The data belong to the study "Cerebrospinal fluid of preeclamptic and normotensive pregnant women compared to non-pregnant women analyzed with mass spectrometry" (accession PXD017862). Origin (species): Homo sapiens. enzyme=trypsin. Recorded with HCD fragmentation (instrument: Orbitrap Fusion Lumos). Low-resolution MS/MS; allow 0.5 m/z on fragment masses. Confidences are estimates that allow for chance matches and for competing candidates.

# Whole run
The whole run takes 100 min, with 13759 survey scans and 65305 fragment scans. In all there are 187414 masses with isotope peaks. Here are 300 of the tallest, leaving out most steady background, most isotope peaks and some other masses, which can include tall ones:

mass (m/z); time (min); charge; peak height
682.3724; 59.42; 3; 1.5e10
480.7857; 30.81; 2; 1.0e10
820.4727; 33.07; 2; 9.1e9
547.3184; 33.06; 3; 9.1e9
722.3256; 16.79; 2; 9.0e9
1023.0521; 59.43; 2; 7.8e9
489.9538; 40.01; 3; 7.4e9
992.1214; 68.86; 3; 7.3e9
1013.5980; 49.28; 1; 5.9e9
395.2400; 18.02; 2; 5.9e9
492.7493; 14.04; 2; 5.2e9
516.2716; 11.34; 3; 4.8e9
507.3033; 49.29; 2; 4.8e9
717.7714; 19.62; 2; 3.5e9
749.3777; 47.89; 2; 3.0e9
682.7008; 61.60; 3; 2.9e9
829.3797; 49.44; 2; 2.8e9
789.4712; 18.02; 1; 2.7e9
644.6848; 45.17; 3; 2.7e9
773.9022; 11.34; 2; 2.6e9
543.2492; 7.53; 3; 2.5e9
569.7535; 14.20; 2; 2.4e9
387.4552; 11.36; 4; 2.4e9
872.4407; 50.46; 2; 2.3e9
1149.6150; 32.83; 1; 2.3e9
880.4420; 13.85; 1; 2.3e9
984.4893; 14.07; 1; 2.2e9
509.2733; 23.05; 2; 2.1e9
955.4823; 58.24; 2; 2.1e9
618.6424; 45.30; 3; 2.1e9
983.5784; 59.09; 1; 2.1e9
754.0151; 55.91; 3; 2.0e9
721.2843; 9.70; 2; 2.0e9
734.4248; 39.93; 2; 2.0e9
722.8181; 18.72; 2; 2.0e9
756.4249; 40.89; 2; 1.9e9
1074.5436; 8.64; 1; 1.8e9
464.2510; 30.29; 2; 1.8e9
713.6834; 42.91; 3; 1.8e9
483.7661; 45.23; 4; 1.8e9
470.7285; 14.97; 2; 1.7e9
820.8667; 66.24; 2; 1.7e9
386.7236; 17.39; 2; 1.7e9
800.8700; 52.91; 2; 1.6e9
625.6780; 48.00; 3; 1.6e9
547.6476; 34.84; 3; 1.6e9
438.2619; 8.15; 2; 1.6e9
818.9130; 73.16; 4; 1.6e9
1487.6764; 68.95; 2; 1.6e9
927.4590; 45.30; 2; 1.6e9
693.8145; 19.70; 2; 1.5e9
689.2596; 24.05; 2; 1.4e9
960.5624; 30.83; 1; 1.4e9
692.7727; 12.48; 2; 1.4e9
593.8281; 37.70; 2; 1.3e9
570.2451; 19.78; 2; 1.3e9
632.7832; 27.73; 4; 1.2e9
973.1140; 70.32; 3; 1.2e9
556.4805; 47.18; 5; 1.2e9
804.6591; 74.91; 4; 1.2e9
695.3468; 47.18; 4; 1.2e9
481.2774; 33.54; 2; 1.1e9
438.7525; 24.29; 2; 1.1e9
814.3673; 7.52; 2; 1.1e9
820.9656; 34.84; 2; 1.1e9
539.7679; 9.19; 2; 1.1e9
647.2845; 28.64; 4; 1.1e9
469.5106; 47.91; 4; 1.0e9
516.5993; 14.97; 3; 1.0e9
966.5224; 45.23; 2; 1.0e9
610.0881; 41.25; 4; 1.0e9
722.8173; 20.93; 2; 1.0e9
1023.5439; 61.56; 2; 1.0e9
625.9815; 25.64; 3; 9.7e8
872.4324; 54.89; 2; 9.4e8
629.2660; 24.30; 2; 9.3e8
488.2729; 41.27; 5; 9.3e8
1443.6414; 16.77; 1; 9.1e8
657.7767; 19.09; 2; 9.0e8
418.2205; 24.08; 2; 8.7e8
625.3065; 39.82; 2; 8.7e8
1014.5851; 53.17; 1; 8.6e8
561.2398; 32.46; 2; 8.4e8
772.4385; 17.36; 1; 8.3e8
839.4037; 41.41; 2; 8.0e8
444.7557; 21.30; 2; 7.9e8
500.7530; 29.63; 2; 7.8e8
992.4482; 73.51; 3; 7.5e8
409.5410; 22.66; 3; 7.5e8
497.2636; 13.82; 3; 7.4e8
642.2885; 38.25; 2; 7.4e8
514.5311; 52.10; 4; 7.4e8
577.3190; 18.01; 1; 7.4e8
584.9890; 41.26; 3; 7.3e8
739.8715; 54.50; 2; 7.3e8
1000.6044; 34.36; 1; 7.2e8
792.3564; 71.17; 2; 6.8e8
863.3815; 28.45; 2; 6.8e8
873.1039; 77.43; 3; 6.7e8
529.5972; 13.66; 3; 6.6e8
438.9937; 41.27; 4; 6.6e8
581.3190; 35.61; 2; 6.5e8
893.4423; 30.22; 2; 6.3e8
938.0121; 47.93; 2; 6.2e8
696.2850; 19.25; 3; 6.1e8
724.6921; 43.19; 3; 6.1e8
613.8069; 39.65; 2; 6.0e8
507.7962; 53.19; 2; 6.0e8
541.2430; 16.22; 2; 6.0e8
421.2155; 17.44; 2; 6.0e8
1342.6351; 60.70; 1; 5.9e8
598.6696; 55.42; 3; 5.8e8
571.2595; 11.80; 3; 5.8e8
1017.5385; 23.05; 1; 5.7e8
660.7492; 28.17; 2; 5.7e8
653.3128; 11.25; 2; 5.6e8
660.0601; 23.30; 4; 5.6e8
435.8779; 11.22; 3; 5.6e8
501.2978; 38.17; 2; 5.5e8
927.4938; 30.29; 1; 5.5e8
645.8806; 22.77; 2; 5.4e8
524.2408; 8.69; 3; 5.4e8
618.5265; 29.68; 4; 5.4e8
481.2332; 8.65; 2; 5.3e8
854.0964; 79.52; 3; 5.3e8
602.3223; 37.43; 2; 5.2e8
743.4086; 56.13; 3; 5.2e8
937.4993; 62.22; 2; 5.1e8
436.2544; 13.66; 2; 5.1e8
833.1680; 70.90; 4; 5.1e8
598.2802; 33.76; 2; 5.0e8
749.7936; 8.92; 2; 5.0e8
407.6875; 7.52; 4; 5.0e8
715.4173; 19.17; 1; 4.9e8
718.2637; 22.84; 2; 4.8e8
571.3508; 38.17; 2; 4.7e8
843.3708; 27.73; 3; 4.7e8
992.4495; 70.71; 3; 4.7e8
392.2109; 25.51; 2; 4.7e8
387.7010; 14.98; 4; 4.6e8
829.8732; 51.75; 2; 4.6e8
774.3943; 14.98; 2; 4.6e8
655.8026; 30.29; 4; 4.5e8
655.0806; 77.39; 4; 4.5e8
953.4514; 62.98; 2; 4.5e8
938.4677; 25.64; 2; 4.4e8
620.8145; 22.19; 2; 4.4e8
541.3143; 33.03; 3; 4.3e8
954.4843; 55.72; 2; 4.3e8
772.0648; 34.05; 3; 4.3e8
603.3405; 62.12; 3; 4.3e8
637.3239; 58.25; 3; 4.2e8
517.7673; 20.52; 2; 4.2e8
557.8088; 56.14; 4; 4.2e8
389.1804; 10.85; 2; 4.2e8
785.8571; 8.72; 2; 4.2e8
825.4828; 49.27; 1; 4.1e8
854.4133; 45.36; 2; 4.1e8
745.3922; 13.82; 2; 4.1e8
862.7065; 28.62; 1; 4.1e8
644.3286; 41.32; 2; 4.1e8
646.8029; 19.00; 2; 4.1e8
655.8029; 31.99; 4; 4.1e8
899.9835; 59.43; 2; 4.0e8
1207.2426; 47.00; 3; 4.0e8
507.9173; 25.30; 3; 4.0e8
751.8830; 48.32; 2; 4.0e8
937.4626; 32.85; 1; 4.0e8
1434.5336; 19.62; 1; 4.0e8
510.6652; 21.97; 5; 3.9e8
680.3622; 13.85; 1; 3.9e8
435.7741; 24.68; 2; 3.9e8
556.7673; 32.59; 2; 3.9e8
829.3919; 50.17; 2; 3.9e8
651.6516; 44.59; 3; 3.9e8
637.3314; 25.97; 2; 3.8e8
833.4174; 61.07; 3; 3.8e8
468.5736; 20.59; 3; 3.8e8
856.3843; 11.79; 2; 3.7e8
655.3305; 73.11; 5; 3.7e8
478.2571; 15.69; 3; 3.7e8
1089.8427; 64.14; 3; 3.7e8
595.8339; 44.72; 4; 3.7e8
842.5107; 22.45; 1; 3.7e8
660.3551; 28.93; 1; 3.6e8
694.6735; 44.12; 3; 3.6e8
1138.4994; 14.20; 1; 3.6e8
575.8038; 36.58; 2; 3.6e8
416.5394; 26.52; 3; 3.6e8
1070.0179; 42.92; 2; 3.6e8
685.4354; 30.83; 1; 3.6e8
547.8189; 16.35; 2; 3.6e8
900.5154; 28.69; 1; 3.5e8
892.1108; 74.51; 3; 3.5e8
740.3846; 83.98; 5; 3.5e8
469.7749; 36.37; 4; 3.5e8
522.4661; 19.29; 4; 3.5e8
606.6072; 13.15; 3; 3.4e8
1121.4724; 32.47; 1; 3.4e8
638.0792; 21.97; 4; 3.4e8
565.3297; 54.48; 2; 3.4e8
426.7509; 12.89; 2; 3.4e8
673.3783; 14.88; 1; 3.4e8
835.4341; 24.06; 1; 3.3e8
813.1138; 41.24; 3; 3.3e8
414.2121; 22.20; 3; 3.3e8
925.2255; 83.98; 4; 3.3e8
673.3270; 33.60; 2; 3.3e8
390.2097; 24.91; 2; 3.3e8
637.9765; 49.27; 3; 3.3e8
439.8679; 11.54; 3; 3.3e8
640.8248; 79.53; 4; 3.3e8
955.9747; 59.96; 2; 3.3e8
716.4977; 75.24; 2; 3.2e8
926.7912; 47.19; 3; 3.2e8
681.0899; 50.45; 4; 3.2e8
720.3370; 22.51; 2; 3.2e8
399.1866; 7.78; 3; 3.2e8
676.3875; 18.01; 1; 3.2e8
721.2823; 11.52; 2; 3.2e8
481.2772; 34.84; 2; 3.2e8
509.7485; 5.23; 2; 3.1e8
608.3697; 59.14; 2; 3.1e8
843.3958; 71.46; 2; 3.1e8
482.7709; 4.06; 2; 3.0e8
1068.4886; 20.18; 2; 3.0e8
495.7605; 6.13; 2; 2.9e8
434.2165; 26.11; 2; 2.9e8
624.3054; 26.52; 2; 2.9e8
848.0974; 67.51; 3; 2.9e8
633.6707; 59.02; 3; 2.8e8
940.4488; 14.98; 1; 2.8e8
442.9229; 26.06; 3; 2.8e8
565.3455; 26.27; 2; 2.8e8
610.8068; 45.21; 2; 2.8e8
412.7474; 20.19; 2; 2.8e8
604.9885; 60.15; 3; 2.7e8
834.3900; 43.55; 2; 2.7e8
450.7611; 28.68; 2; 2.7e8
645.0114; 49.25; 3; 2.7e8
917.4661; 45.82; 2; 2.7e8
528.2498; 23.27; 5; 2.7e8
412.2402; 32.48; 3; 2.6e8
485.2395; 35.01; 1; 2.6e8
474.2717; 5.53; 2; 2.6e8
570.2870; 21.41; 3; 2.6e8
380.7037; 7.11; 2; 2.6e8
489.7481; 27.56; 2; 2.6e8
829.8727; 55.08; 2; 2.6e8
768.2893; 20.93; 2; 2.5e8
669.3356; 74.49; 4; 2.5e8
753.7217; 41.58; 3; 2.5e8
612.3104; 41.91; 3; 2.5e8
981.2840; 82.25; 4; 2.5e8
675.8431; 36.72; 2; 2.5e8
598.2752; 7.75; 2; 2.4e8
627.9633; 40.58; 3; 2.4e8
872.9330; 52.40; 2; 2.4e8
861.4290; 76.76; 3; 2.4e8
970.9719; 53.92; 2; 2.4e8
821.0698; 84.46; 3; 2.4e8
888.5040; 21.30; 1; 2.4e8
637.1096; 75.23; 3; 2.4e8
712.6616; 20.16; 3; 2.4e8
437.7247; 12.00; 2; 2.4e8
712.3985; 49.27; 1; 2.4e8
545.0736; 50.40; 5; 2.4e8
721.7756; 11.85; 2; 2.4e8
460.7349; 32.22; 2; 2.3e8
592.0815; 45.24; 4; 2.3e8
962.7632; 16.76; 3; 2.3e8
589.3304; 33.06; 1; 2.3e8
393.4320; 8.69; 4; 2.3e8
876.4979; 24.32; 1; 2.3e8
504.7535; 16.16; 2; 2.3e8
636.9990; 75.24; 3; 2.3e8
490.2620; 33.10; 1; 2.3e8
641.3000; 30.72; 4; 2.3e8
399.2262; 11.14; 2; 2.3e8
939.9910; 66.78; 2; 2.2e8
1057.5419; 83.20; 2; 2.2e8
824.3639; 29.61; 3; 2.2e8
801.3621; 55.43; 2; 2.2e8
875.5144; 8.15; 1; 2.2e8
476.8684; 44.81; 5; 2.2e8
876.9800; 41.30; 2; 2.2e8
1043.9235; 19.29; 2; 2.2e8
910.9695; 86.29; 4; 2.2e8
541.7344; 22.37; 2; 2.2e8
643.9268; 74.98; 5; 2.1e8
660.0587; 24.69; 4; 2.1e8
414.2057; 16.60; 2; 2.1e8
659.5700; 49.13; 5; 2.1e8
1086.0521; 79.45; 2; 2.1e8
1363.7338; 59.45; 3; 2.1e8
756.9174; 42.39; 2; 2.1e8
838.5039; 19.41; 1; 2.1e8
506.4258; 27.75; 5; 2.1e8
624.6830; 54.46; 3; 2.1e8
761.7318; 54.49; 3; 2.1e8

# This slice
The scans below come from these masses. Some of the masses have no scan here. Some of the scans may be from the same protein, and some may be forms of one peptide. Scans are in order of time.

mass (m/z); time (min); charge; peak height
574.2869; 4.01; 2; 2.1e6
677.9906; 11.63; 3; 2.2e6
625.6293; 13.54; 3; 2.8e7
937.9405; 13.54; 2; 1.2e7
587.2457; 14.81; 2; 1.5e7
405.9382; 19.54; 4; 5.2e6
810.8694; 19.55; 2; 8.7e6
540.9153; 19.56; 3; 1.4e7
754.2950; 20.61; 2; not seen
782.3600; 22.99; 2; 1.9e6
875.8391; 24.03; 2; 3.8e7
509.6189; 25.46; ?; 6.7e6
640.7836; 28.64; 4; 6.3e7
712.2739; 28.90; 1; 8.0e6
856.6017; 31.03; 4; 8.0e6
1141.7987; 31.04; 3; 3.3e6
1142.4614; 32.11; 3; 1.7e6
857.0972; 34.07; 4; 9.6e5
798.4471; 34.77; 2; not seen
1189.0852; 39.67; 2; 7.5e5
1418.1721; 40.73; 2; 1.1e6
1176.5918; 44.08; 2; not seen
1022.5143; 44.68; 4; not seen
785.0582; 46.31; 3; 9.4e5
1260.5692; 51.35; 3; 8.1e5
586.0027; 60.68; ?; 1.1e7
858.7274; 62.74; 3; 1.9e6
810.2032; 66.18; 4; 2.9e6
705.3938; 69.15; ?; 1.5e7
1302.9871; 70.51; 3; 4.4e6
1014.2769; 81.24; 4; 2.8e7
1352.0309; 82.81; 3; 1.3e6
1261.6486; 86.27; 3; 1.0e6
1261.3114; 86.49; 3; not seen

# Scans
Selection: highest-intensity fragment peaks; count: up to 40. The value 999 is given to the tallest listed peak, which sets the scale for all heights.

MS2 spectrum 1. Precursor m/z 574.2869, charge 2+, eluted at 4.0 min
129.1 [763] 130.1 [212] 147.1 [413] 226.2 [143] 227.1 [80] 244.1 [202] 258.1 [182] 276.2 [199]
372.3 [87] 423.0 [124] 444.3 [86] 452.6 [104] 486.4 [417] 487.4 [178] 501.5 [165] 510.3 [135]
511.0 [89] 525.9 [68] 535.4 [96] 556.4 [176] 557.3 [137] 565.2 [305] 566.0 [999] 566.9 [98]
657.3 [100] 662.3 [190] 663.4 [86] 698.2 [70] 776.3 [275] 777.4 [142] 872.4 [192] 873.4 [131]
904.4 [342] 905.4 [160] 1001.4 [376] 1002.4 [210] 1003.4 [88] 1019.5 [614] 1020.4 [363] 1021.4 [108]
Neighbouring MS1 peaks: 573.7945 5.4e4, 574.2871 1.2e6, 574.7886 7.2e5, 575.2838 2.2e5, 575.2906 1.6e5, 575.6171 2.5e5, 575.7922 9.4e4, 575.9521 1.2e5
Best candidate: KDQEGGEEKK
Certainty: 0.80
Peak labels: 129.1 = y_1-H2O+; 147.1 = y_1+; 226.2 = b_2-H2O+; 244.1 = b_2+; 372.3 = b_3+; 510.3 = y_9++; 565.2 = parent-H2O++; 776.3 = y_7+; 777.4 = y_7+ 13C; 873.4 = b_8+; 904.4 = y_8+; 905.4 = y_8+ 13C; 1001.4 = b_9+; 1019.5 = y_9+; 1020.4 = y_9+ 13C

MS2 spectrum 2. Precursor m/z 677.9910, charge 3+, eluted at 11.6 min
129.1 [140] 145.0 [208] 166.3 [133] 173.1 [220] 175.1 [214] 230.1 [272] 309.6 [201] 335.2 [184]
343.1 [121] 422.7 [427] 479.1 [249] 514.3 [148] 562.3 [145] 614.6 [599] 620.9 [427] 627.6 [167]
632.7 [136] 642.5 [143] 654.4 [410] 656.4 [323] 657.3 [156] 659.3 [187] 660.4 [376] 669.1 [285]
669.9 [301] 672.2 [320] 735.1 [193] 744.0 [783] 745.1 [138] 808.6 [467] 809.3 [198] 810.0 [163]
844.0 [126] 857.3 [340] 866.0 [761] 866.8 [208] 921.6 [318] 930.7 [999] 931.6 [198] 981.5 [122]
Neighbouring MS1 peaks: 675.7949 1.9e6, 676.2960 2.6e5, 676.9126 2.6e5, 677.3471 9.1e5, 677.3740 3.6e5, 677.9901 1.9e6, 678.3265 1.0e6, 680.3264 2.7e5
Best candidate: ATEDEGSEQKIPEATN[+0.9840]RR
Certainty: 0.85
Peak labels: 145.0 = a_2+; 166.3 = y_2++; 173.1 = b_2+; 175.1 = y_1+; 422.7 = y_7++; 620.9 = y_16+++; 654.4 = y_17+++; 744.0 = y_13++; 808.6 = y_14++; 866.0 = y_15++; 930.7 = y_16++

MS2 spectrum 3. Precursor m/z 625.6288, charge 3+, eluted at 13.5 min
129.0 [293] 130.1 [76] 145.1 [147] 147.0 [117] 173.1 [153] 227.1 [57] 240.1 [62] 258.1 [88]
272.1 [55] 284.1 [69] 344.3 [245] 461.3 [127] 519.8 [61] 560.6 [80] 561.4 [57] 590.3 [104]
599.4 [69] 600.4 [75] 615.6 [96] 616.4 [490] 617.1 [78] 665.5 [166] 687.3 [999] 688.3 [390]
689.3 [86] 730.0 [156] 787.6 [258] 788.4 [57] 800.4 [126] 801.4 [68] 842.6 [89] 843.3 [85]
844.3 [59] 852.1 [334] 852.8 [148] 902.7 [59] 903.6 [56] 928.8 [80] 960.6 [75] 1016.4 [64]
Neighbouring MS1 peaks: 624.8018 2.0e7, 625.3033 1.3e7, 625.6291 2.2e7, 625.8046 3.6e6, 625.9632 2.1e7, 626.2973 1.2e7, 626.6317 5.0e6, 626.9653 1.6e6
Compared with scan 2, the neutral mass is about 157.09 Da lighter. The peaks in common include scan 2's b_2+. Shifted by that mass, divided by the ion's charge: scan 2's y_7++ to 344.3 (y_6++ here), y_13++ to 665.5 (y_12++ here), y_14++ to 730.0 (y_13++ here), y_15++ to 787.6 (y_14++ here), y_16++ to 852.1 (y_15++ here).
Best candidate: ATEDEGSEQKIPEATNR
Certainty: 0.99
Peak labels: 145.1 = a_2+ or y_2++; 173.1 = b_2+; 272.1 = y_2-NH3+; 284.1 = b_3-H2O+; 344.3 = y_6++; 461.3 = y_4+; 590.3 = y_5+; 665.5 = y_12++; 687.3 = y_6+; 688.3 = y_6+ 13C; 730.0 = y_13++; 787.6 = y_14++; 800.4 = y_7+; 843.3 = y_15-NH3++ or y_15-H2O++; 852.1 = y_15++; 902.7 = y_16++

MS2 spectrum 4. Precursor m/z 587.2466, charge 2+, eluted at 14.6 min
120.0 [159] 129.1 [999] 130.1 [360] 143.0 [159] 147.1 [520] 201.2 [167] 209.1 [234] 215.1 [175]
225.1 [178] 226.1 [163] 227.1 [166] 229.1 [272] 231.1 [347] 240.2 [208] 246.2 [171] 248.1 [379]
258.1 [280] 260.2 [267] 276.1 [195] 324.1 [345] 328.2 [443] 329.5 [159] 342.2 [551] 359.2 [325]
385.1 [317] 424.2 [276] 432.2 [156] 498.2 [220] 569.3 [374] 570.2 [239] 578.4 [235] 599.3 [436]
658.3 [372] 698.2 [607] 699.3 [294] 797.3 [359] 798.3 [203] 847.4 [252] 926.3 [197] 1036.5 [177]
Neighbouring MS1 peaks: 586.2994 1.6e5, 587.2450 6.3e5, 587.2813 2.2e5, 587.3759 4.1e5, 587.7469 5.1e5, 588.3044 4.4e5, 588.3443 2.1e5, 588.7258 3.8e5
Best candidate: GCDRDTYSEK
Certainty: 0.80
Peak labels: 129.1 = y_1-H2O+; 143.0 = b_2-H2O+; 147.1 = y_1+; 248.1 = a_3+; 258.1 = b_3-H2O+; 276.1 = y_2+ or b_3+; 432.2 = b_4+; 578.4 = parent-H2O++

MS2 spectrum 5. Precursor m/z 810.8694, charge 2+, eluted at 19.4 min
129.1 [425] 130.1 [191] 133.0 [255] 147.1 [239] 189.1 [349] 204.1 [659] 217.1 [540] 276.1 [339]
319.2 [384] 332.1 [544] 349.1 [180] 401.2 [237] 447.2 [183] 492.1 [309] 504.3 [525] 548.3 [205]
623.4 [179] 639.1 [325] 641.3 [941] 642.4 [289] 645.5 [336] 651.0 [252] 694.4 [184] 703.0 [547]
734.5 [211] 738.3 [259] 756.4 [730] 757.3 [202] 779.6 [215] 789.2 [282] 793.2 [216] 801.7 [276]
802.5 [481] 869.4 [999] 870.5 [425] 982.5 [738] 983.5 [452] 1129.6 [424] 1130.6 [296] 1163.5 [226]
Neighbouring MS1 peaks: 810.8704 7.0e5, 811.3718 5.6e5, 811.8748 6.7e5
Best candidate: SEDC[+57.0215]FILDHGKDGK
Certainty: 0.99
Peak labels: 129.1 = y_1-H2O+; 147.1 = y_1+; 189.1 = a_2+; 204.1 = y_2+; 217.1 = b_2+; 319.2 = y_3+; 332.1 = b_3+; 447.2 = y_4+; 492.1 = b_4+; 504.3 = y_5+; 623.4 = y_6-H2O+; 639.1 = b_5+; 641.3 = y_6+; 642.4 = y_6+ 13C; 645.5 = y_11++; 703.0 = y_12++; 738.3 = y_7-H2O+ or b_13++; 756.4 = y_7+; 757.3 = y_7+ 13C; 801.7 = parent-H2O++; 869.4 = y_8+; 870.5 = y_8+ 13C; 982.5 = y_9+; 983.5 = y_9+ 13C; 1129.6 = y_10+; 1130.6 = y_10+ 13C

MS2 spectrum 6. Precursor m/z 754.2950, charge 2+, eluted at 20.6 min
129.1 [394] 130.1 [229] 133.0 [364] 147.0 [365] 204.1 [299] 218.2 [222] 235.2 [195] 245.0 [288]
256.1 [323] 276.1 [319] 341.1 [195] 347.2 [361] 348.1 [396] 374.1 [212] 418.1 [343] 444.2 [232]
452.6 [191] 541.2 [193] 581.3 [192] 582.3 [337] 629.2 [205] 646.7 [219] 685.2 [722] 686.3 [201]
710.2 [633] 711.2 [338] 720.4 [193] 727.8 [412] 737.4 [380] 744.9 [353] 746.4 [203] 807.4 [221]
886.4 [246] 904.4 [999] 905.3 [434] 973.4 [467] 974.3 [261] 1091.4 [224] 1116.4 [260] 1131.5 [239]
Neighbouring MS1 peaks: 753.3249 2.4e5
Best candidate: ESC[+57.0215]SASMMYQEGK
Certainty: 0.99
Peak labels: 129.1 = y_1-H2O+; 147.0 = y_1+; 204.1 = y_2+; 886.4 = y_7+; 973.4 = y_8+; 974.3 = y_8+ 13C; 1131.5 = y_10+

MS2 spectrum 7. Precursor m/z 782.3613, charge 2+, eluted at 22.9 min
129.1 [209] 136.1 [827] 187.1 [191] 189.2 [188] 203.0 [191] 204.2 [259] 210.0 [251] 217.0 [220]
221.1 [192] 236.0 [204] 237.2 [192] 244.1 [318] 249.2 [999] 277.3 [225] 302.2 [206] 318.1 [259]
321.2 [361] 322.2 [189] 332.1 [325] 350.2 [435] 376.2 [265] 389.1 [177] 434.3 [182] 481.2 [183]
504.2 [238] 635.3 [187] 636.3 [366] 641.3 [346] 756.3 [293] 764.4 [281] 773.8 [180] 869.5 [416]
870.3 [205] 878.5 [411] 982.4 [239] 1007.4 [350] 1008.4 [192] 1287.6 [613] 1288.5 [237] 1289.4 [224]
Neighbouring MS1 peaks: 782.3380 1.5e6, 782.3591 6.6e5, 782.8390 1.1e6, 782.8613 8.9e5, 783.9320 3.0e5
Compared with scan 5, the neutral mass is about 57.02 Da lighter. The peaks in common include that scan's b_2+, b_3+, y_2+, y_5+, y_6+, y_7+, y_8+ and y_9+.
Best candidate: SEDCFILDHGKDGK
Certainty: 0.99
Peak labels: 129.1 = y_1-H2O+; 187.1 = y_2-NH3+; 189.2 = a_2+; 204.2 = y_2+; 217.0 = b_2+; 332.1 = b_3+; 504.2 = y_5+; 641.3 = y_6+; 756.3 = y_7+; 869.5 = y_8+; 870.3 = y_8+ 13C; 982.4 = y_9+

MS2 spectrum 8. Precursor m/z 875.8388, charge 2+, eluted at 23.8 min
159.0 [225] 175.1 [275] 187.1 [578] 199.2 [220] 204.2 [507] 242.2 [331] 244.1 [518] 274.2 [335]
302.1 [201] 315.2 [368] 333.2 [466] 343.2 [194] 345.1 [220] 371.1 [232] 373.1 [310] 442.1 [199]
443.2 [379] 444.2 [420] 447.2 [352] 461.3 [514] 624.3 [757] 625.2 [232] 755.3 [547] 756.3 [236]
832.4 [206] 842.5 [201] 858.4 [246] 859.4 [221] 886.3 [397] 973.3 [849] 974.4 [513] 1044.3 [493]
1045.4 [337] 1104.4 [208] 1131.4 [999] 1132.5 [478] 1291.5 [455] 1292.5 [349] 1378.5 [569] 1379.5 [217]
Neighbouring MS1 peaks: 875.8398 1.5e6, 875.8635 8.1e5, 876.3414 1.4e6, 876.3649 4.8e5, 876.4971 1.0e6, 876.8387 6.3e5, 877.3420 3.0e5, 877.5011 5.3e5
Against scan 6, this peptide measures about 243.09 Da heavier. The peaks in common include scan 6's y_2+, y_7+, y_8+ and y_10+.
Best candidate: ADGESC[+57.0215]SASMMYQEGK
Certainty: 0.99
Peak labels: 159.0 = a_2+; 187.1 = b_2+; 204.2 = y_2+; 244.1 = b_3+; 315.2 = y_3-H2O+; 333.2 = y_3+; 345.1 = a_4+; 373.1 = b_4+; 442.1 = b_5-H2O+; 443.2 = y_4-H2O+; 444.2 = y_4-NH3+; 461.3 = y_4+; 624.3 = y_5+; 625.2 = y_5+ 13C; 755.3 = y_6+; 756.3 = y_6+ 13C; 886.3 = y_7+; 973.3 = y_8+; 974.4 = y_8+ 13C; 1044.3 = y_9+; 1045.4 = y_9+ 13C; 1131.4 = y_10+; 1132.5 = y_10+ 13C; 1291.5 = y_11+; 1292.5 = y_11+ 13C; 1378.5 = y_12+; 1379.5 = y_12+ 13C

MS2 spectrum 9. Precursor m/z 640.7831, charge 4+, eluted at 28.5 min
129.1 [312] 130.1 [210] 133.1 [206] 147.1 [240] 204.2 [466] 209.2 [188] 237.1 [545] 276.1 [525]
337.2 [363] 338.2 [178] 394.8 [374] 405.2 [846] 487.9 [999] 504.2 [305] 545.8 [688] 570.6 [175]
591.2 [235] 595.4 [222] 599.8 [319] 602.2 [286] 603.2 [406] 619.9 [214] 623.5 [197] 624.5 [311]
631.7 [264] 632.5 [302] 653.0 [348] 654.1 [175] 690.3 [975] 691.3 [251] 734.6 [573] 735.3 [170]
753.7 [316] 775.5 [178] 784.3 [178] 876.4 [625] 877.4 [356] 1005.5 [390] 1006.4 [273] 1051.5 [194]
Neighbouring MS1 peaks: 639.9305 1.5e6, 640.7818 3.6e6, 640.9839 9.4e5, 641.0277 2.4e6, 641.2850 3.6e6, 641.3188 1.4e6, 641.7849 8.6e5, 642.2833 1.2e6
Best candidate: KELFYKADGESC[+57.0215]SASMMYQ[+0.9840]EGK
Certainty: 0.15
Alternatives: KELFYKADGESC[+57.0215]SASMMYQEGK selected as M+1 - 0.15
Deamidation and a 13C precursor both add about 1 Da.
Peak labels, taking the likeliest candidate: 129.1 = y_1-H2O+; 147.1 = y_1+; 204.2 = y_2+; 405.2 = b_6++; 487.9 = y_8++; 591.2 = b_10++; 690.3 = y_12++; 876.4 = y_16++

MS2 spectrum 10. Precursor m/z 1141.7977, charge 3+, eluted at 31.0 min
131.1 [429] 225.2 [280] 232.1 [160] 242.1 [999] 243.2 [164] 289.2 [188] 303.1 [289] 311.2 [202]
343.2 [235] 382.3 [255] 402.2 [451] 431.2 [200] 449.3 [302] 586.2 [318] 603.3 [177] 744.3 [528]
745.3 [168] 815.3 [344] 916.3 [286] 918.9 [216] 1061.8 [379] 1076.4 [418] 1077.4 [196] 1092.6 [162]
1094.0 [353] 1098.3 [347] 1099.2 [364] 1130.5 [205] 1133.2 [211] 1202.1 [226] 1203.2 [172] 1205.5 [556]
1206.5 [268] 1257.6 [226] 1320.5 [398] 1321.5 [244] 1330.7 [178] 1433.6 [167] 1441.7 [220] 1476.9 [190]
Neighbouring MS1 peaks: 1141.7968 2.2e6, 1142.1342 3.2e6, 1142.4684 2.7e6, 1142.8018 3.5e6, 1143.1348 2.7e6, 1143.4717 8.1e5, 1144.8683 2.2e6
Best candidate: IQC[+57.0215]AAGYEQSEHNVC[+57.0215]QDIDEC[+57.0215]TAGTHNC[+57.0215]R
Certainty: 0.99
Peak labels: 225.2 = y_3++; 242.1 = b_2+; 402.2 = b_3+; 431.2 = y_3-H2O+; 449.3 = y_3+; 586.2 = y_4+; 603.3 = y_10++; 744.3 = y_6+; 745.3 = y_6+ 13C; 815.3 = y_7+; 916.3 = y_8+; 918.9 = y_15++; 1061.8 = y_27+++; 1076.4 = y_9+; 1077.4 = y_9+ 13C; 1094.0 = y_18++; 1202.1 = y_20++; 1205.5 = y_10+; 1206.5 = y_10+ 13C; 1320.5 = y_11+; 1321.5 = y_11+ 13C; 1330.7 = y_22++; 1433.6 = y_12+

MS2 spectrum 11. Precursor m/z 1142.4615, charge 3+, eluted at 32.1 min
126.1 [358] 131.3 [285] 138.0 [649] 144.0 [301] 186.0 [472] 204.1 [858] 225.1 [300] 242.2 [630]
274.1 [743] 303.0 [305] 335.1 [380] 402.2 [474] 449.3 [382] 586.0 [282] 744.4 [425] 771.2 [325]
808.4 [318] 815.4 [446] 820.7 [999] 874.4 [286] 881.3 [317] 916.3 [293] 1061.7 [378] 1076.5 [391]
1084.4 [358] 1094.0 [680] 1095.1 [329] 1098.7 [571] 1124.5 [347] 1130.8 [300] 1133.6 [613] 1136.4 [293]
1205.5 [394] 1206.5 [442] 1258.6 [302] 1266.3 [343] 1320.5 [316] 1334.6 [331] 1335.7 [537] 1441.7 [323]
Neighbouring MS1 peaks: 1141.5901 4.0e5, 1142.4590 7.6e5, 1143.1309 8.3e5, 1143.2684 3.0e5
Best candidate: IQC[+57.0215]AAGYEQ[+0.9840]SEHNVC[+57.0215]QDIDEC[+57.0215]TAGTHNC[+57.0215]R selected as M+1
Certainty: 0.45
Alternatives: IQC[+57.0215]AAGYEQSEHNVC[+57.0215]Q[+0.9840]DIDEC[+57.0215]TAGTHNC[+57.0215]R selected as M+1 - 0.45
Peak labels, taking the likeliest candidate: 225.1 = y_3++ or b_2-NH3+; 242.2 = b_2+; 335.1 = y_2+; 402.2 = b_3+; 449.3 = y_3+; 744.4 = y_6+; 815.4 = y_7+; 874.4 = b_15++; 916.3 = y_8+; 1076.5 = y_9+; 1084.4 = b_28+++; 1094.0 = y_18++; 1136.4 = parent-H2O+++; 1205.5 = y_10+; 1266.3 = y_21++; 1320.5 = y_11+

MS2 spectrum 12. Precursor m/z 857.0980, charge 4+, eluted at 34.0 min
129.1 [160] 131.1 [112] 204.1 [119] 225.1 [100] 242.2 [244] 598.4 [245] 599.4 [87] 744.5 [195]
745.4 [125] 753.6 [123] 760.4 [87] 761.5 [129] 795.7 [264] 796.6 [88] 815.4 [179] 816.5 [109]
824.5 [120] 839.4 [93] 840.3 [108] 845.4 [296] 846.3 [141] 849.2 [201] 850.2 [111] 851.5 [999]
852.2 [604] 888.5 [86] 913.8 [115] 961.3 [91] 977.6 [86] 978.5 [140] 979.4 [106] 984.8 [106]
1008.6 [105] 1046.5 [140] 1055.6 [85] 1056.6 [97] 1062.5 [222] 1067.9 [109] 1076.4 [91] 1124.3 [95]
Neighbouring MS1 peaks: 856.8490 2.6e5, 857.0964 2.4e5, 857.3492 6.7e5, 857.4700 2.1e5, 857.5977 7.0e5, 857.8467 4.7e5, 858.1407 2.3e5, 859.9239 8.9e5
Best candidate: IQC[+57.0215]AAGYEQSEHN[+0.9840]VC[+57.0215]QDIDEC[+57.0215]TAGTHNC[+57.0215]R selected as M+1
Certainty: 0.35
Peak labels: 225.1 = b_2-NH3+ or y_3++; 242.2 = b_2+; 744.5 = y_6+; 815.4 = y_7+; 816.5 = y_7+ 13C; 852.2 = parent-H2O++++; 961.3 = y_24+++; 984.8 = y_25+++; 1008.6 = y_26+++; 1076.4 = y_9+

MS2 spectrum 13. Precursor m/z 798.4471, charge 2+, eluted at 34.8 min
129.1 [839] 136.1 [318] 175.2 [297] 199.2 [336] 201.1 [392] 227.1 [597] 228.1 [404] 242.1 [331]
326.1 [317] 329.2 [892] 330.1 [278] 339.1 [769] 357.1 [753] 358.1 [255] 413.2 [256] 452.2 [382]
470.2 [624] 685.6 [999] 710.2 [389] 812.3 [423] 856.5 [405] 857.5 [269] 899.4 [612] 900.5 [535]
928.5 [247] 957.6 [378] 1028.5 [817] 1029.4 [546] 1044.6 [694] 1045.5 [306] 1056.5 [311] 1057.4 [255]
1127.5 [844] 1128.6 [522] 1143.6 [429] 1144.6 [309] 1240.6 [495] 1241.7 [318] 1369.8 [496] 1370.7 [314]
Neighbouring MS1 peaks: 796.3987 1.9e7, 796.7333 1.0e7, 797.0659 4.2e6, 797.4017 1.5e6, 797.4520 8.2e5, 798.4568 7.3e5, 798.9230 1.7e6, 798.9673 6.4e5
Best candidate: QVQLVQSGAEVRKPG
Certainty: 0.90
Peak labels: 339.1 = b_3-NH3+; 452.2 = b_4-NH3+; 900.5 = y_9+; 1028.5 = y_10+; 1029.4 = y_10+ 13C; 1127.5 = y_11+; 1128.6 = y_11+ 13C; 1240.6 = y_12+; 1241.7 = y_12+ 13C

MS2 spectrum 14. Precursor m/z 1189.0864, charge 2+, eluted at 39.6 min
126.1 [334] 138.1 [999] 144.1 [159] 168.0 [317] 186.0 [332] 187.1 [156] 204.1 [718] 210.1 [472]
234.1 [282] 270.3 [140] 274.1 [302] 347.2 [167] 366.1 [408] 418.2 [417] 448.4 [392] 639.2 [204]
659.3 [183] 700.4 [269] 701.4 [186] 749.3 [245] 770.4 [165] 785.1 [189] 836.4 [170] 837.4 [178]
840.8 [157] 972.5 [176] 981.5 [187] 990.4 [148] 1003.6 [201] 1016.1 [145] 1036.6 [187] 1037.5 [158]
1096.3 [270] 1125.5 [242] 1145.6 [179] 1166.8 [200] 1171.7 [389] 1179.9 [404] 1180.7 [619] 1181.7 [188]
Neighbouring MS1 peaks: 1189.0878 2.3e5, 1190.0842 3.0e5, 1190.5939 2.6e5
Best candidate: SVTEQDSKDSTYSLSSTLTLSK
Certainty: 0.90
Peak labels: 234.1 = y_2+; 270.3 = b_3-H2O+; 347.2 = y_3+; 448.4 = y_4+; 749.3 = y_7+; 836.4 = y_8+; 972.5 = b_9-H2O+; 990.4 = b_9+; 1016.1 = b_19++; 1036.6 = y_10+; 1096.3 = y_20++; 1145.6 = y_21++; 1179.9 = parent-H2O++

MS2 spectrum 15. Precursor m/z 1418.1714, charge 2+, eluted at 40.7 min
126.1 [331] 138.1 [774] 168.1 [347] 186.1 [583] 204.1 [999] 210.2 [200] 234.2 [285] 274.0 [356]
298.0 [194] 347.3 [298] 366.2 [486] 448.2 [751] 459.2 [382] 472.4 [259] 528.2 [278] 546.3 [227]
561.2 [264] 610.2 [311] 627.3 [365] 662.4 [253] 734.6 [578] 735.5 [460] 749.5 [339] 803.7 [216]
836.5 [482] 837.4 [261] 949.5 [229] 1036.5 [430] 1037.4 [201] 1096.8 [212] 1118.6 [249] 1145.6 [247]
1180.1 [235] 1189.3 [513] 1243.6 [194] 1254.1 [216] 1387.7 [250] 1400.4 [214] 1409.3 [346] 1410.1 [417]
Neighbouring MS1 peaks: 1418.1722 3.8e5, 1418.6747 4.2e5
Against scan 14, this peptide measures about 458.17 Da heavier. Recurring here: that scan's y_2+, y_3+, y_4+, y_7+, y_8+, y_10+ and y_21++.
Best candidate: NSQESVTEQDSKDSTYSLSSTLTLSK
Certainty: 0.99
Peak labels: 234.2 = y_2+; 347.3 = y_3+; 448.2 = y_4+; 459.2 = b_4+; 528.2 = b_5-H2O+; 546.3 = b_5+; 561.2 = y_5+; 627.3 = b_6-H2O+; 662.4 = y_6+; 749.5 = y_7+; 836.5 = y_8+; 837.4 = y_8+ 13C; 949.5 = y_9+; 1036.5 = y_10+; 1037.4 = y_10+ 13C; 1118.6 = b_10+; 1145.6 = y_21++; 1180.1 = y_22-H2O++; 1189.3 = y_22++; 1387.7 = y_13+; 1409.3 = parent-H2O++; 1410.1 = parent-NH3++

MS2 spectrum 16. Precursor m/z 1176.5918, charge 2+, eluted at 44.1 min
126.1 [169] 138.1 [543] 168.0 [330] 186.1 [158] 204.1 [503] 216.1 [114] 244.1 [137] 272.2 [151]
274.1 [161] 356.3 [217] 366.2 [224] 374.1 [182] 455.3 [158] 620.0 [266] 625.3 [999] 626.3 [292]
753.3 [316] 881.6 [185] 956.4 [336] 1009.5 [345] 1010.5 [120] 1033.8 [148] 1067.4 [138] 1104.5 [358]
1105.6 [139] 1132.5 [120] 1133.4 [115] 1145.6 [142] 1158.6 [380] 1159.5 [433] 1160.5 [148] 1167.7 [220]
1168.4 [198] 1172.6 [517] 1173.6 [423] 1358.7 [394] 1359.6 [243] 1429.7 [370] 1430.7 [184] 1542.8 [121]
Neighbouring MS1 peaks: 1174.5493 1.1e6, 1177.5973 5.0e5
Best candidate: ASQSVSSYLAWYQQKPGQAPR
Certainty: 0.99
Peak labels: 272.2 = y_2+; 356.3 = b_4-H2O+; 374.1 = b_4+; 455.3 = b_5-H2O+; 625.3 = y_6+; 626.3 = y_6+ 13C; 753.3 = y_7+; 881.6 = y_8+; 1009.5 = y_9+; 1010.5 = y_9+ 13C; 1033.8 = y_18++; 1167.7 = parent-H2O++; 1168.4 = parent-NH3++; 1172.6 = y_10+; 1173.6 = y_10+ 13C; 1358.7 = y_11+; 1359.6 = y_11+ 13C; 1429.7 = y_12+; 1430.7 = y_12+ 13C; 1542.8 = y_13+

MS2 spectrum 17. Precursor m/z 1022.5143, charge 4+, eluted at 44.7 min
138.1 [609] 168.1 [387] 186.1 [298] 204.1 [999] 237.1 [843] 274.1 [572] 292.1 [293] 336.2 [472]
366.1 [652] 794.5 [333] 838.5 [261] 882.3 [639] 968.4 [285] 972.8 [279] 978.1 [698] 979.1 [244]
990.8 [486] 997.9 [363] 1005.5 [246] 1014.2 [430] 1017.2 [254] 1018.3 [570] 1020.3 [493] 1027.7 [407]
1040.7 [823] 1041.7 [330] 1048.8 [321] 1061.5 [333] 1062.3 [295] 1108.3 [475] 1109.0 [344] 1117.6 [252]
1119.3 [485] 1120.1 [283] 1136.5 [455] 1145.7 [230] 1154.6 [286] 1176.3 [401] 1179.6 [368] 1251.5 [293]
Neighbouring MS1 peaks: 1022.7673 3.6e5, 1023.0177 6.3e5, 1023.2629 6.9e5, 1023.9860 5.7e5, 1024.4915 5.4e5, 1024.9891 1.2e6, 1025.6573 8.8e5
Best candidate: VHVSEEGTEPEAMLQ[+0.9840]VLGPKPALPAGTEDTAKEDAANRK
Certainty: 0.25
Alternatives: VHVSEEGTEPEAMLQVLGPKPALPAGTEDTAKEDAANRK selected as M+1 - 0.10; VHVSEEGTEPEAMLQVLGPKPALPAGTEDTAKEDAAN[+0.9840]RK - 0.10
Peak labels, taking the likeliest candidate: 237.1 = b_2+; 336.2 = b_3+; 968.4 = b_9+; 978.1 = y_19++; 1018.3 = parent-H2O++++; 1040.7 = y_30+++; 1117.6 = y_32+++; 1119.3 = y_22++; 1136.5 = y_33+++; 1179.6 = y_34+++; 1251.5 = y_36+++

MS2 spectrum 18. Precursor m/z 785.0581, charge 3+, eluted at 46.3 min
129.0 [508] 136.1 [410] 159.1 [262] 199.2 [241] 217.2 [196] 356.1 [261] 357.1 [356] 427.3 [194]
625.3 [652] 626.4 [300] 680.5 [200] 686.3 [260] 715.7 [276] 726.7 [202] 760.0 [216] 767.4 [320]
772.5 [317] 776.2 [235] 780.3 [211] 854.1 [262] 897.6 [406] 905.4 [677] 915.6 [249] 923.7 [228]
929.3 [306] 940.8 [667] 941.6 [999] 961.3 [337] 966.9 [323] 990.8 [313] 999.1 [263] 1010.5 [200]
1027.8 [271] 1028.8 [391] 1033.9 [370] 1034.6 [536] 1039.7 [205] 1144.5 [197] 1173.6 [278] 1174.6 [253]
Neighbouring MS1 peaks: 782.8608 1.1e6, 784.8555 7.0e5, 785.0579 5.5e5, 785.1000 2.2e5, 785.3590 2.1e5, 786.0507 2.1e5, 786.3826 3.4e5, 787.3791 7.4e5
Best candidate: ASQSVSSYLAWYQ[+0.9840]QKPGQAPR
Certainty: 0.45
Alternatives: ASQSVSSYLAWYQQ[+0.9840]KPGQAPR - 0.40; ASQSVSSYLAWYQQKPGQ[+0.9840]APR - 0.10
Localization is not certain.
Peak labels, taking the likeliest candidate: 136.1 = immonium Y; 356.1 = b_4-H2O+; 357.1 = b_4-NH3+; 625.3 = y_6+; 626.4 = y_6+ 13C; 680.5 = y_11++; 715.7 = y_12++; 772.5 = y_13++; 854.1 = y_14++; 897.6 = y_15++; 905.4 = b_9-H2O+; 923.7 = b_9+; 940.8 = y_16++; 990.8 = y_17++; 1010.5 = y_9+; 1033.9 = y_18++; 1173.6 = y_10+; 1174.6 = y_10+ 13C

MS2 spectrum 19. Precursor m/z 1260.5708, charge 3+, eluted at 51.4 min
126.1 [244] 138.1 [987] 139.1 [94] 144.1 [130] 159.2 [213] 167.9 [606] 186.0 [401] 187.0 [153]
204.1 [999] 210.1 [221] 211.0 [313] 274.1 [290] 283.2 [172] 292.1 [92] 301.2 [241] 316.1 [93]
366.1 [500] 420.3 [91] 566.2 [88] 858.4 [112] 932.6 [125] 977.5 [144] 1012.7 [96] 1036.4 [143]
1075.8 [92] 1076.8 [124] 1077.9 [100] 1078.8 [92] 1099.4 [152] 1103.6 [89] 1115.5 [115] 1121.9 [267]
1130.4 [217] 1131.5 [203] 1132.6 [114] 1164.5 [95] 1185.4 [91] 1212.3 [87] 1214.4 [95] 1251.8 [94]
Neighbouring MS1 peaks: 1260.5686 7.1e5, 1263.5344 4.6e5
Best candidate: SVSGSPGQSVTISC[+57.0215]TGTSSDVGGYNYVSWYQ[+0.9840]QHPGK selected as M+1
Certainty: 0.40
Alternatives: SVSGSPGQSVTISC[+57.0215]TGTSSDVGGYN[+0.9840]YVSWYQQHPGK selected as M+1 - 0.15
Peak labels, taking the likeliest candidate: 138.1 = b_3++; 159.2 = immonium W; 186.0 = y_2-H2O+; 204.1 = y_2+; 274.1 = b_3+; 283.2 = y_3-H2O+; 301.2 = y_3+; 420.3 = y_4-H2O+; 566.2 = y_5+; 858.4 = y_7+; 1131.5 = y_9+; 1132.6 = y_9+ 13C

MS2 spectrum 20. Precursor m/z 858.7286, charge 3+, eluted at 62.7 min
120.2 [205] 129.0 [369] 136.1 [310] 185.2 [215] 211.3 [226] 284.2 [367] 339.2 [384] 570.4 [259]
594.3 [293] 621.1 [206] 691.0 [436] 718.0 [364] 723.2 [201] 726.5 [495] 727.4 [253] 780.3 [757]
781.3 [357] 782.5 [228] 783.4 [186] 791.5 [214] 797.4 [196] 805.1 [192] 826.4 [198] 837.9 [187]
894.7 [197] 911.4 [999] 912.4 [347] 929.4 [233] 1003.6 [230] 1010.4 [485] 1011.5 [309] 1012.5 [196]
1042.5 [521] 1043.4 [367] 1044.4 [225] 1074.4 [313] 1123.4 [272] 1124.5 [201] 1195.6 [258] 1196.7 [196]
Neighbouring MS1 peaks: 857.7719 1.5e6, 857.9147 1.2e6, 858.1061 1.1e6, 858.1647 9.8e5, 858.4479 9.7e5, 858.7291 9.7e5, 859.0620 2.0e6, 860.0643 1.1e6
Best candidate: no peptide assigned

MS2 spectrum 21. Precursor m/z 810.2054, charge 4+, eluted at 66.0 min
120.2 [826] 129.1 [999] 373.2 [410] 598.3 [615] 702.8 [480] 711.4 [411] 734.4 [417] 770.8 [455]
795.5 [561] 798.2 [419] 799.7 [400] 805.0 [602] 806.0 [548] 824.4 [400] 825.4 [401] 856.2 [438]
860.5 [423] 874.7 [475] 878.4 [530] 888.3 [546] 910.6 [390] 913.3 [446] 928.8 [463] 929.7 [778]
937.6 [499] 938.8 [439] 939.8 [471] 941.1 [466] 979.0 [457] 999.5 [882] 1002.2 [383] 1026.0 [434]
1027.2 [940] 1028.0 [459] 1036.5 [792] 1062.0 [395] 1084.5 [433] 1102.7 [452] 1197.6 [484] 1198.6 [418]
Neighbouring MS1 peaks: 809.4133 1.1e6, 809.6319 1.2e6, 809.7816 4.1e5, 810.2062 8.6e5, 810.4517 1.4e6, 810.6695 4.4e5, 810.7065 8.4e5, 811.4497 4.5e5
Best candidate: RVAEGTQ[+0.9840]VLELPFKGDDITMVLILPKPEK
Certainty: 0.50
Alternatives: RVAEGTQVLELPFKGDDITMVLILPKPEK selected as M+1 - 0.35
Peak labels, taking the likeliest candidate: 120.2 = immonium F; 129.1 = a_1+ or y_1-H2O+; 373.2 = y_3+; 598.3 = y_5+; 711.4 = y_6+; 799.7 = y_21+++; 824.4 = y_7+; 913.3 = b_25+++; 937.6 = y_8+; 1036.5 = y_9+; 1084.5 = b_10+; 1197.6 = b_11+; 1198.6 = b_11+ 13C

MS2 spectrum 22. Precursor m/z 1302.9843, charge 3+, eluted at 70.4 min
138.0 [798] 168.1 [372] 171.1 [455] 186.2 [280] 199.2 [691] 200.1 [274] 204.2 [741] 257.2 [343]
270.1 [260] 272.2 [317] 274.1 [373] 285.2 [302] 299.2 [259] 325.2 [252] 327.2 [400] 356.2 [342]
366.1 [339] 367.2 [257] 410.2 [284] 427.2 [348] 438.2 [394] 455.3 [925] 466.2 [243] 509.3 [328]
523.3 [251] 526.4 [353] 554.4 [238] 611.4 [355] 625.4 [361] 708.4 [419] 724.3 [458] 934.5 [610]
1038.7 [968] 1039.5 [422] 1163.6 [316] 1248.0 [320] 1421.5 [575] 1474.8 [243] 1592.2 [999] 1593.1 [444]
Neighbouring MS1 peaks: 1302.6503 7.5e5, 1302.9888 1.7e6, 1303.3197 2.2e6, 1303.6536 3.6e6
Best candidate: VVAQGVGIPEDSIFTMADRGEC[+57.0215]VPGEQEPEPILIPR selected as M+1
Certainty: 0.30
Peak labels: 171.1 = a_2+; 199.2 = b_2+; 270.1 = b_3+; 272.2 = y_2+; 438.2 = b_5-NH3+; 455.3 = b_5+; 523.3 = y_9-H2O++; 554.4 = b_6+; 611.4 = y_5+ or b_7+; 708.4 = y_6+; 724.3 = b_8+; 934.5 = y_8+; 1038.7 = y_18++; 1248.0 = y_22++; 1421.5 = y_25++; 1474.8 = y_13+; 1592.2 = y_28++

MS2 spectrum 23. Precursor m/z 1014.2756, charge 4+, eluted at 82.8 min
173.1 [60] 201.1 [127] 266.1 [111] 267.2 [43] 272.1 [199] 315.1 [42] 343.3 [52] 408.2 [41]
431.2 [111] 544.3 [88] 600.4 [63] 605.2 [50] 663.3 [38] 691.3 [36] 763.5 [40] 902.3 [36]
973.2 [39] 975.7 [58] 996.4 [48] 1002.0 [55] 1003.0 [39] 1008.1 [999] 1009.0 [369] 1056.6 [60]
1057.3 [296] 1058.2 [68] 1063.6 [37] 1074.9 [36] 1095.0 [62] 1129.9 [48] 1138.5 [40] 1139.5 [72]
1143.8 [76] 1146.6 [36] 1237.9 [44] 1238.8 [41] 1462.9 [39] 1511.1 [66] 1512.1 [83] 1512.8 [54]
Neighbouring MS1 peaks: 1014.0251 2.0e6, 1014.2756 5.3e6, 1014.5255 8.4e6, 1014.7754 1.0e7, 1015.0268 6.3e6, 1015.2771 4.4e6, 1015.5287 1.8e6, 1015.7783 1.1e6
Best candidate: TVAAPSVFIFPPSDEQLKSGTASVVC[+57.0215]LLNNFYPREAK selected as M+1
Certainty: 0.70
Alternatives: TVAAPSVFIFPPSDEQ[+0.9840]LKSGTASVVC[+57.0215]LLNNFYPREAK - 0.10
Peak labels, taking the likeliest candidate: 173.1 = a_2+; 201.1 = b_2+; 272.1 = b_3+; 315.1 = a_4+; 343.3 = b_4+; 600.4 = y_5+; 763.5 = y_6+; 1008.1 = b_19++; 1056.6 = y_28+++; 1063.6 = y_19++; 1138.5 = y_9+; 1237.9 = y_33+++; 1511.1 = y_27++

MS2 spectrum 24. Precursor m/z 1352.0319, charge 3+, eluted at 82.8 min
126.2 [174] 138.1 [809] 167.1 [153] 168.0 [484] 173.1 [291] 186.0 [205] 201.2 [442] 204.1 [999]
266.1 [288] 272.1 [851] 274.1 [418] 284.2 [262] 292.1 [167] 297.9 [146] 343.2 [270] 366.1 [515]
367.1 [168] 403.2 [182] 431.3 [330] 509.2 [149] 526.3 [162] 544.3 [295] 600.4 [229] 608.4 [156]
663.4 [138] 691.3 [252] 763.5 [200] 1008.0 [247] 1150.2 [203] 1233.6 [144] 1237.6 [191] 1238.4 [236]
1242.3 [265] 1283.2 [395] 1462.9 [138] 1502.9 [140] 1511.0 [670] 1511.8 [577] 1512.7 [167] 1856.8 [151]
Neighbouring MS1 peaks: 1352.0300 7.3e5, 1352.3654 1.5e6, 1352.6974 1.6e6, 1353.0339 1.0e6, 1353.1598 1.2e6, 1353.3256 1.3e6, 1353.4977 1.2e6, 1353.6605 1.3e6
Best candidate: TVAAPSVFIFPPSDEQLKSGTASVVC[+57.0215]LLNNFYPREAK selected as M+1
Certainty: 0.45
Alternatives: TVAAPSVFIFPPSDEQ[+0.9840]LKSGTASVVC[+57.0215]LLNNFYPREAK - 0.05
Peak labels, taking the likeliest candidate: 173.1 = a_2+; 201.2 = b_2+; 272.1 = b_3+; 343.2 = b_4+; 509.2 = b_6-H2O+; 600.4 = y_5+; 608.4 = b_7-H2O+; 763.5 = y_6+; 1008.0 = b_19++; 1233.6 = y_10-H2O+; 1237.6 = y_33+++; 1511.0 = y_27++

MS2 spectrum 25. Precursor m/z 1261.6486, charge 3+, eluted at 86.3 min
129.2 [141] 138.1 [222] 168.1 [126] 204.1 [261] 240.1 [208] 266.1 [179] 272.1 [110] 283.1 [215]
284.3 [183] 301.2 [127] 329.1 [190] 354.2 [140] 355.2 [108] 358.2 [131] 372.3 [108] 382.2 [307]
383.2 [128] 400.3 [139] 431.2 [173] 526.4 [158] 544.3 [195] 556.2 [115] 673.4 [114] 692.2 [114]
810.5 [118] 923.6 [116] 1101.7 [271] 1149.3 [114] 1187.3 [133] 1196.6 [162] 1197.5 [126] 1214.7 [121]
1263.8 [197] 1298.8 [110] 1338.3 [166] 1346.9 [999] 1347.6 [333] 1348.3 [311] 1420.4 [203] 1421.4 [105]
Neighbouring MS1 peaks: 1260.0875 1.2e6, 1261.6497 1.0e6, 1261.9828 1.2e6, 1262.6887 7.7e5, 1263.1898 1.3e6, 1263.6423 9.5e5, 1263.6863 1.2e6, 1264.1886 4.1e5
Best candidate: GTVAAPSVFIFPPSDEQLKSGTASVVC[+57.0215]LLNNFYPR selected as M+1
Certainty: 0.75
Alternatives: GTVAAPSVFIFPPSDEQ[+0.9840]LKSGTASVVC[+57.0215]LLNNFYPR - 0.10
Peak labels, taking the likeliest candidate: 240.1 = b_3-H2O+; 272.1 = y_2+; 301.2 = a_4+; 329.1 = b_4+; 372.3 = a_5+; 382.2 = b_5-H2O+; 400.3 = b_5+; 556.2 = a_7+; 810.5 = y_6+; 923.6 = y_7+; 1196.6 = y_9+; 1197.5 = y_9+ 13C; 1346.9 = y_24++; 1420.4 = y_25++

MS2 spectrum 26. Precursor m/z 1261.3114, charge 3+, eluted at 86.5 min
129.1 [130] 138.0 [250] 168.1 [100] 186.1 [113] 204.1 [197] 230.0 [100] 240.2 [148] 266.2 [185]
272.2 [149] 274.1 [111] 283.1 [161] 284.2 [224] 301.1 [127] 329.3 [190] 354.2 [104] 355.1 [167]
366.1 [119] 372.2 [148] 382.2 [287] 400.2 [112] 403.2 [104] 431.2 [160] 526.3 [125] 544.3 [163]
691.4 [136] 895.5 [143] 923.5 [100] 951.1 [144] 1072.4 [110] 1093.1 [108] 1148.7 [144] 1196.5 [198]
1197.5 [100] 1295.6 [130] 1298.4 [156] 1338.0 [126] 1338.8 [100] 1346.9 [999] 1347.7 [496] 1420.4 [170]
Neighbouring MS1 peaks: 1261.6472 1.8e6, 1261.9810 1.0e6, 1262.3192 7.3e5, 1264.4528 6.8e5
Best candidate: GTVAAPSVFIFPPSDEQLKSGTASVVC[+57.0215]LLNNFYPR
Certainty: 0.90
Peak labels: 230.0 = a_3+; 240.2 = b_3-H2O+; 272.2 = y_2+; 301.1 = a_4+; 329.3 = b_4+; 372.2 = a_5+; 382.2 = b_5-H2O+; 400.2 = b_5+; 923.5 = y_7+; 1148.7 = y_20++; 1196.5 = y_9+; 1197.5 = y_9+ 13C; 1295.6 = y_10+; 1298.4 = y_23++; 1346.9 = y_24++; 1420.4 = y_25++

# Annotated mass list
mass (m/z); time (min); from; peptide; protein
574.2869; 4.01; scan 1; KDQEGGEEKK (uncertain); -
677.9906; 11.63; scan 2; ATEDEGSEQKIPEATN[+0.9840]RR; SERPINC1
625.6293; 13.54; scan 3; ATEDEGSEQKIPEATNR; SERPINC1
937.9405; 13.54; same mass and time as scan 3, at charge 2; ATEDEGSEQKIPEATNR; SERPINC1
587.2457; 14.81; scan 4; GCDRDTYSEK (uncertain); CLSTN1, if the peptide is right
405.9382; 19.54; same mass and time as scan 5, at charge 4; SEDC[+57.0215]FILDHGKDGK; GSN
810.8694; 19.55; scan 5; SEDC[+57.0215]FILDHGKDGK; GSN
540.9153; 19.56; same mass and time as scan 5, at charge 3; SEDC[+57.0215]FILDHGKDGK; GSN
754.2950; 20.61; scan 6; ESC[+57.0215]SASMMYQEGK; SERPINC1
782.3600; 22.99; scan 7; SEDCFILDHGKDGK; GSN
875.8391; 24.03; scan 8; ADGESC[+57.0215]SASMMYQEGK; SERPINC1
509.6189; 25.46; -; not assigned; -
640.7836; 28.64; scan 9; KELFYKADGESC[+57.0215]SASMMYQ[+0.9840]EGK (only a guess); SERPINC1, if the peptide is right
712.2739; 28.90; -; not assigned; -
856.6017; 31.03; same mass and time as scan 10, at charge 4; IQC[+57.0215]AAGYEQSEHNVC[+57.0215]QDIDEC[+57.0215]TAGTHNC[+57.0215]R; EFEMP1
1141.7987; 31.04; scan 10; IQC[+57.0215]AAGYEQSEHNVC[+57.0215]QDIDEC[+57.0215]TAGTHNC[+57.0215]R; EFEMP1
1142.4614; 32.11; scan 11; IQC[+57.0215]AAGYEQ[+0.9840]SEHNVC[+57.0215]QDIDEC[+57.0215]TAGTHNC[+57.0215]R selected as M+1 (uncertain); EFEMP1
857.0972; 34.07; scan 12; IQC[+57.0215]AAGYEQSEHN[+0.9840]VC[+57.0215]QDIDEC[+57.0215]TAGTHNC[+57.0215]R selected as M+1 (only a guess); EFEMP1, if the peptide is right
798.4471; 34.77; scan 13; QVQLVQSGAEVRKPG; Immunoglobulin epsilon heavy chain (P0DOX4)
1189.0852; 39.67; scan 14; SVTEQDSKDSTYSLSSTLTLSK; Immunoglobulin kappa light chain (P0DOX7) (or a close relative)
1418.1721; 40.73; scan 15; NSQESVTEQDSKDSTYSLSSTLTLSK; Immunoglobulin kappa light chain (P0DOX7) (or a close relative)
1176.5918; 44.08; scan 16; ASQSVSSYLAWYQQKPGQAPR; IGKV3D-11 (or a close relative)
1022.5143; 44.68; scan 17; VHVSEEGTEPEAMLQ[+0.9840]VLGPKPALPAGTEDTAKEDAANRK (only a guess); GSN, if the peptide is right
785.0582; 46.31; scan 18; ASQSVSSYLAWYQ[+0.9840]QKPGQAPR (site uncertain); IGKV3D-11 (or a close relative)
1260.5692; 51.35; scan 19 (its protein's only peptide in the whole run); SVSGSPGQSVTISC[+57.0215]TGTSSDVGGYNYVSWYQ[+0.9840]QHPGK selected as M+1 (only a guess); IGLV2-11, if the peptide is right (rests on one peptide)
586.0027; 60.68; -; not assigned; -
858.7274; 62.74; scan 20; not assigned; -
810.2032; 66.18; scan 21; RVAEGTQ[+0.9840]VLELPFKGDDITMVLILPKPEK (modification uncertain); SERPINC1
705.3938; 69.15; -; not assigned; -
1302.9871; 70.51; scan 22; VVAQGVGIPEDSIFTMADRGEC[+57.0215]VPGEQEPEPILIPR selected as M+1 (only a guess); AMBP, if the peptide is right
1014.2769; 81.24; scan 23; TVAAPSVFIFPPSDEQLKSGTASVVC[+57.0215]LLNNFYPREAK selected as M+1 (modification uncertain); Immunoglobulin kappa light chain (P0DOX7) (or a close relative)
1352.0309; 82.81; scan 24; TVAAPSVFIFPPSDEQLKSGTASVVC[+57.0215]LLNNFYPREAK selected as M+1 (only a guess); Immunoglobulin kappa light chain (P0DOX7) (or a close relative), if the peptide is right
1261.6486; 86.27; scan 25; GTVAAPSVFIFPPSDEQLKSGTASVVC[+57.0215]LLNNFYPR selected as M+1 (modification uncertain); Immunoglobulin kappa light chain (P0DOX7)
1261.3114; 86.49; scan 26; GTVAAPSVFIFPPSDEQLKSGTASVVC[+57.0215]LLNNFYPR; Immunoglobulin kappa light chain (P0DOX7)

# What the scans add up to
- Scans 2, 3, 6, 8 and 21: 5 peptides of Antithrombin-III (SERPINC1, P01008). These scans cover residues 62-79, 274-289 and 294-322 of its 464 residues. Scan 9 may belong here too.
- Scans 14, 15, 23, 25 and 26: 4 peptides of Immunoglobulin kappa light chain (P0DOX7). These scans cover residues 108-145 and 158-183 of its 214 residues. 3 of the peptides could also come from a close relative. Scan 24 may belong here too.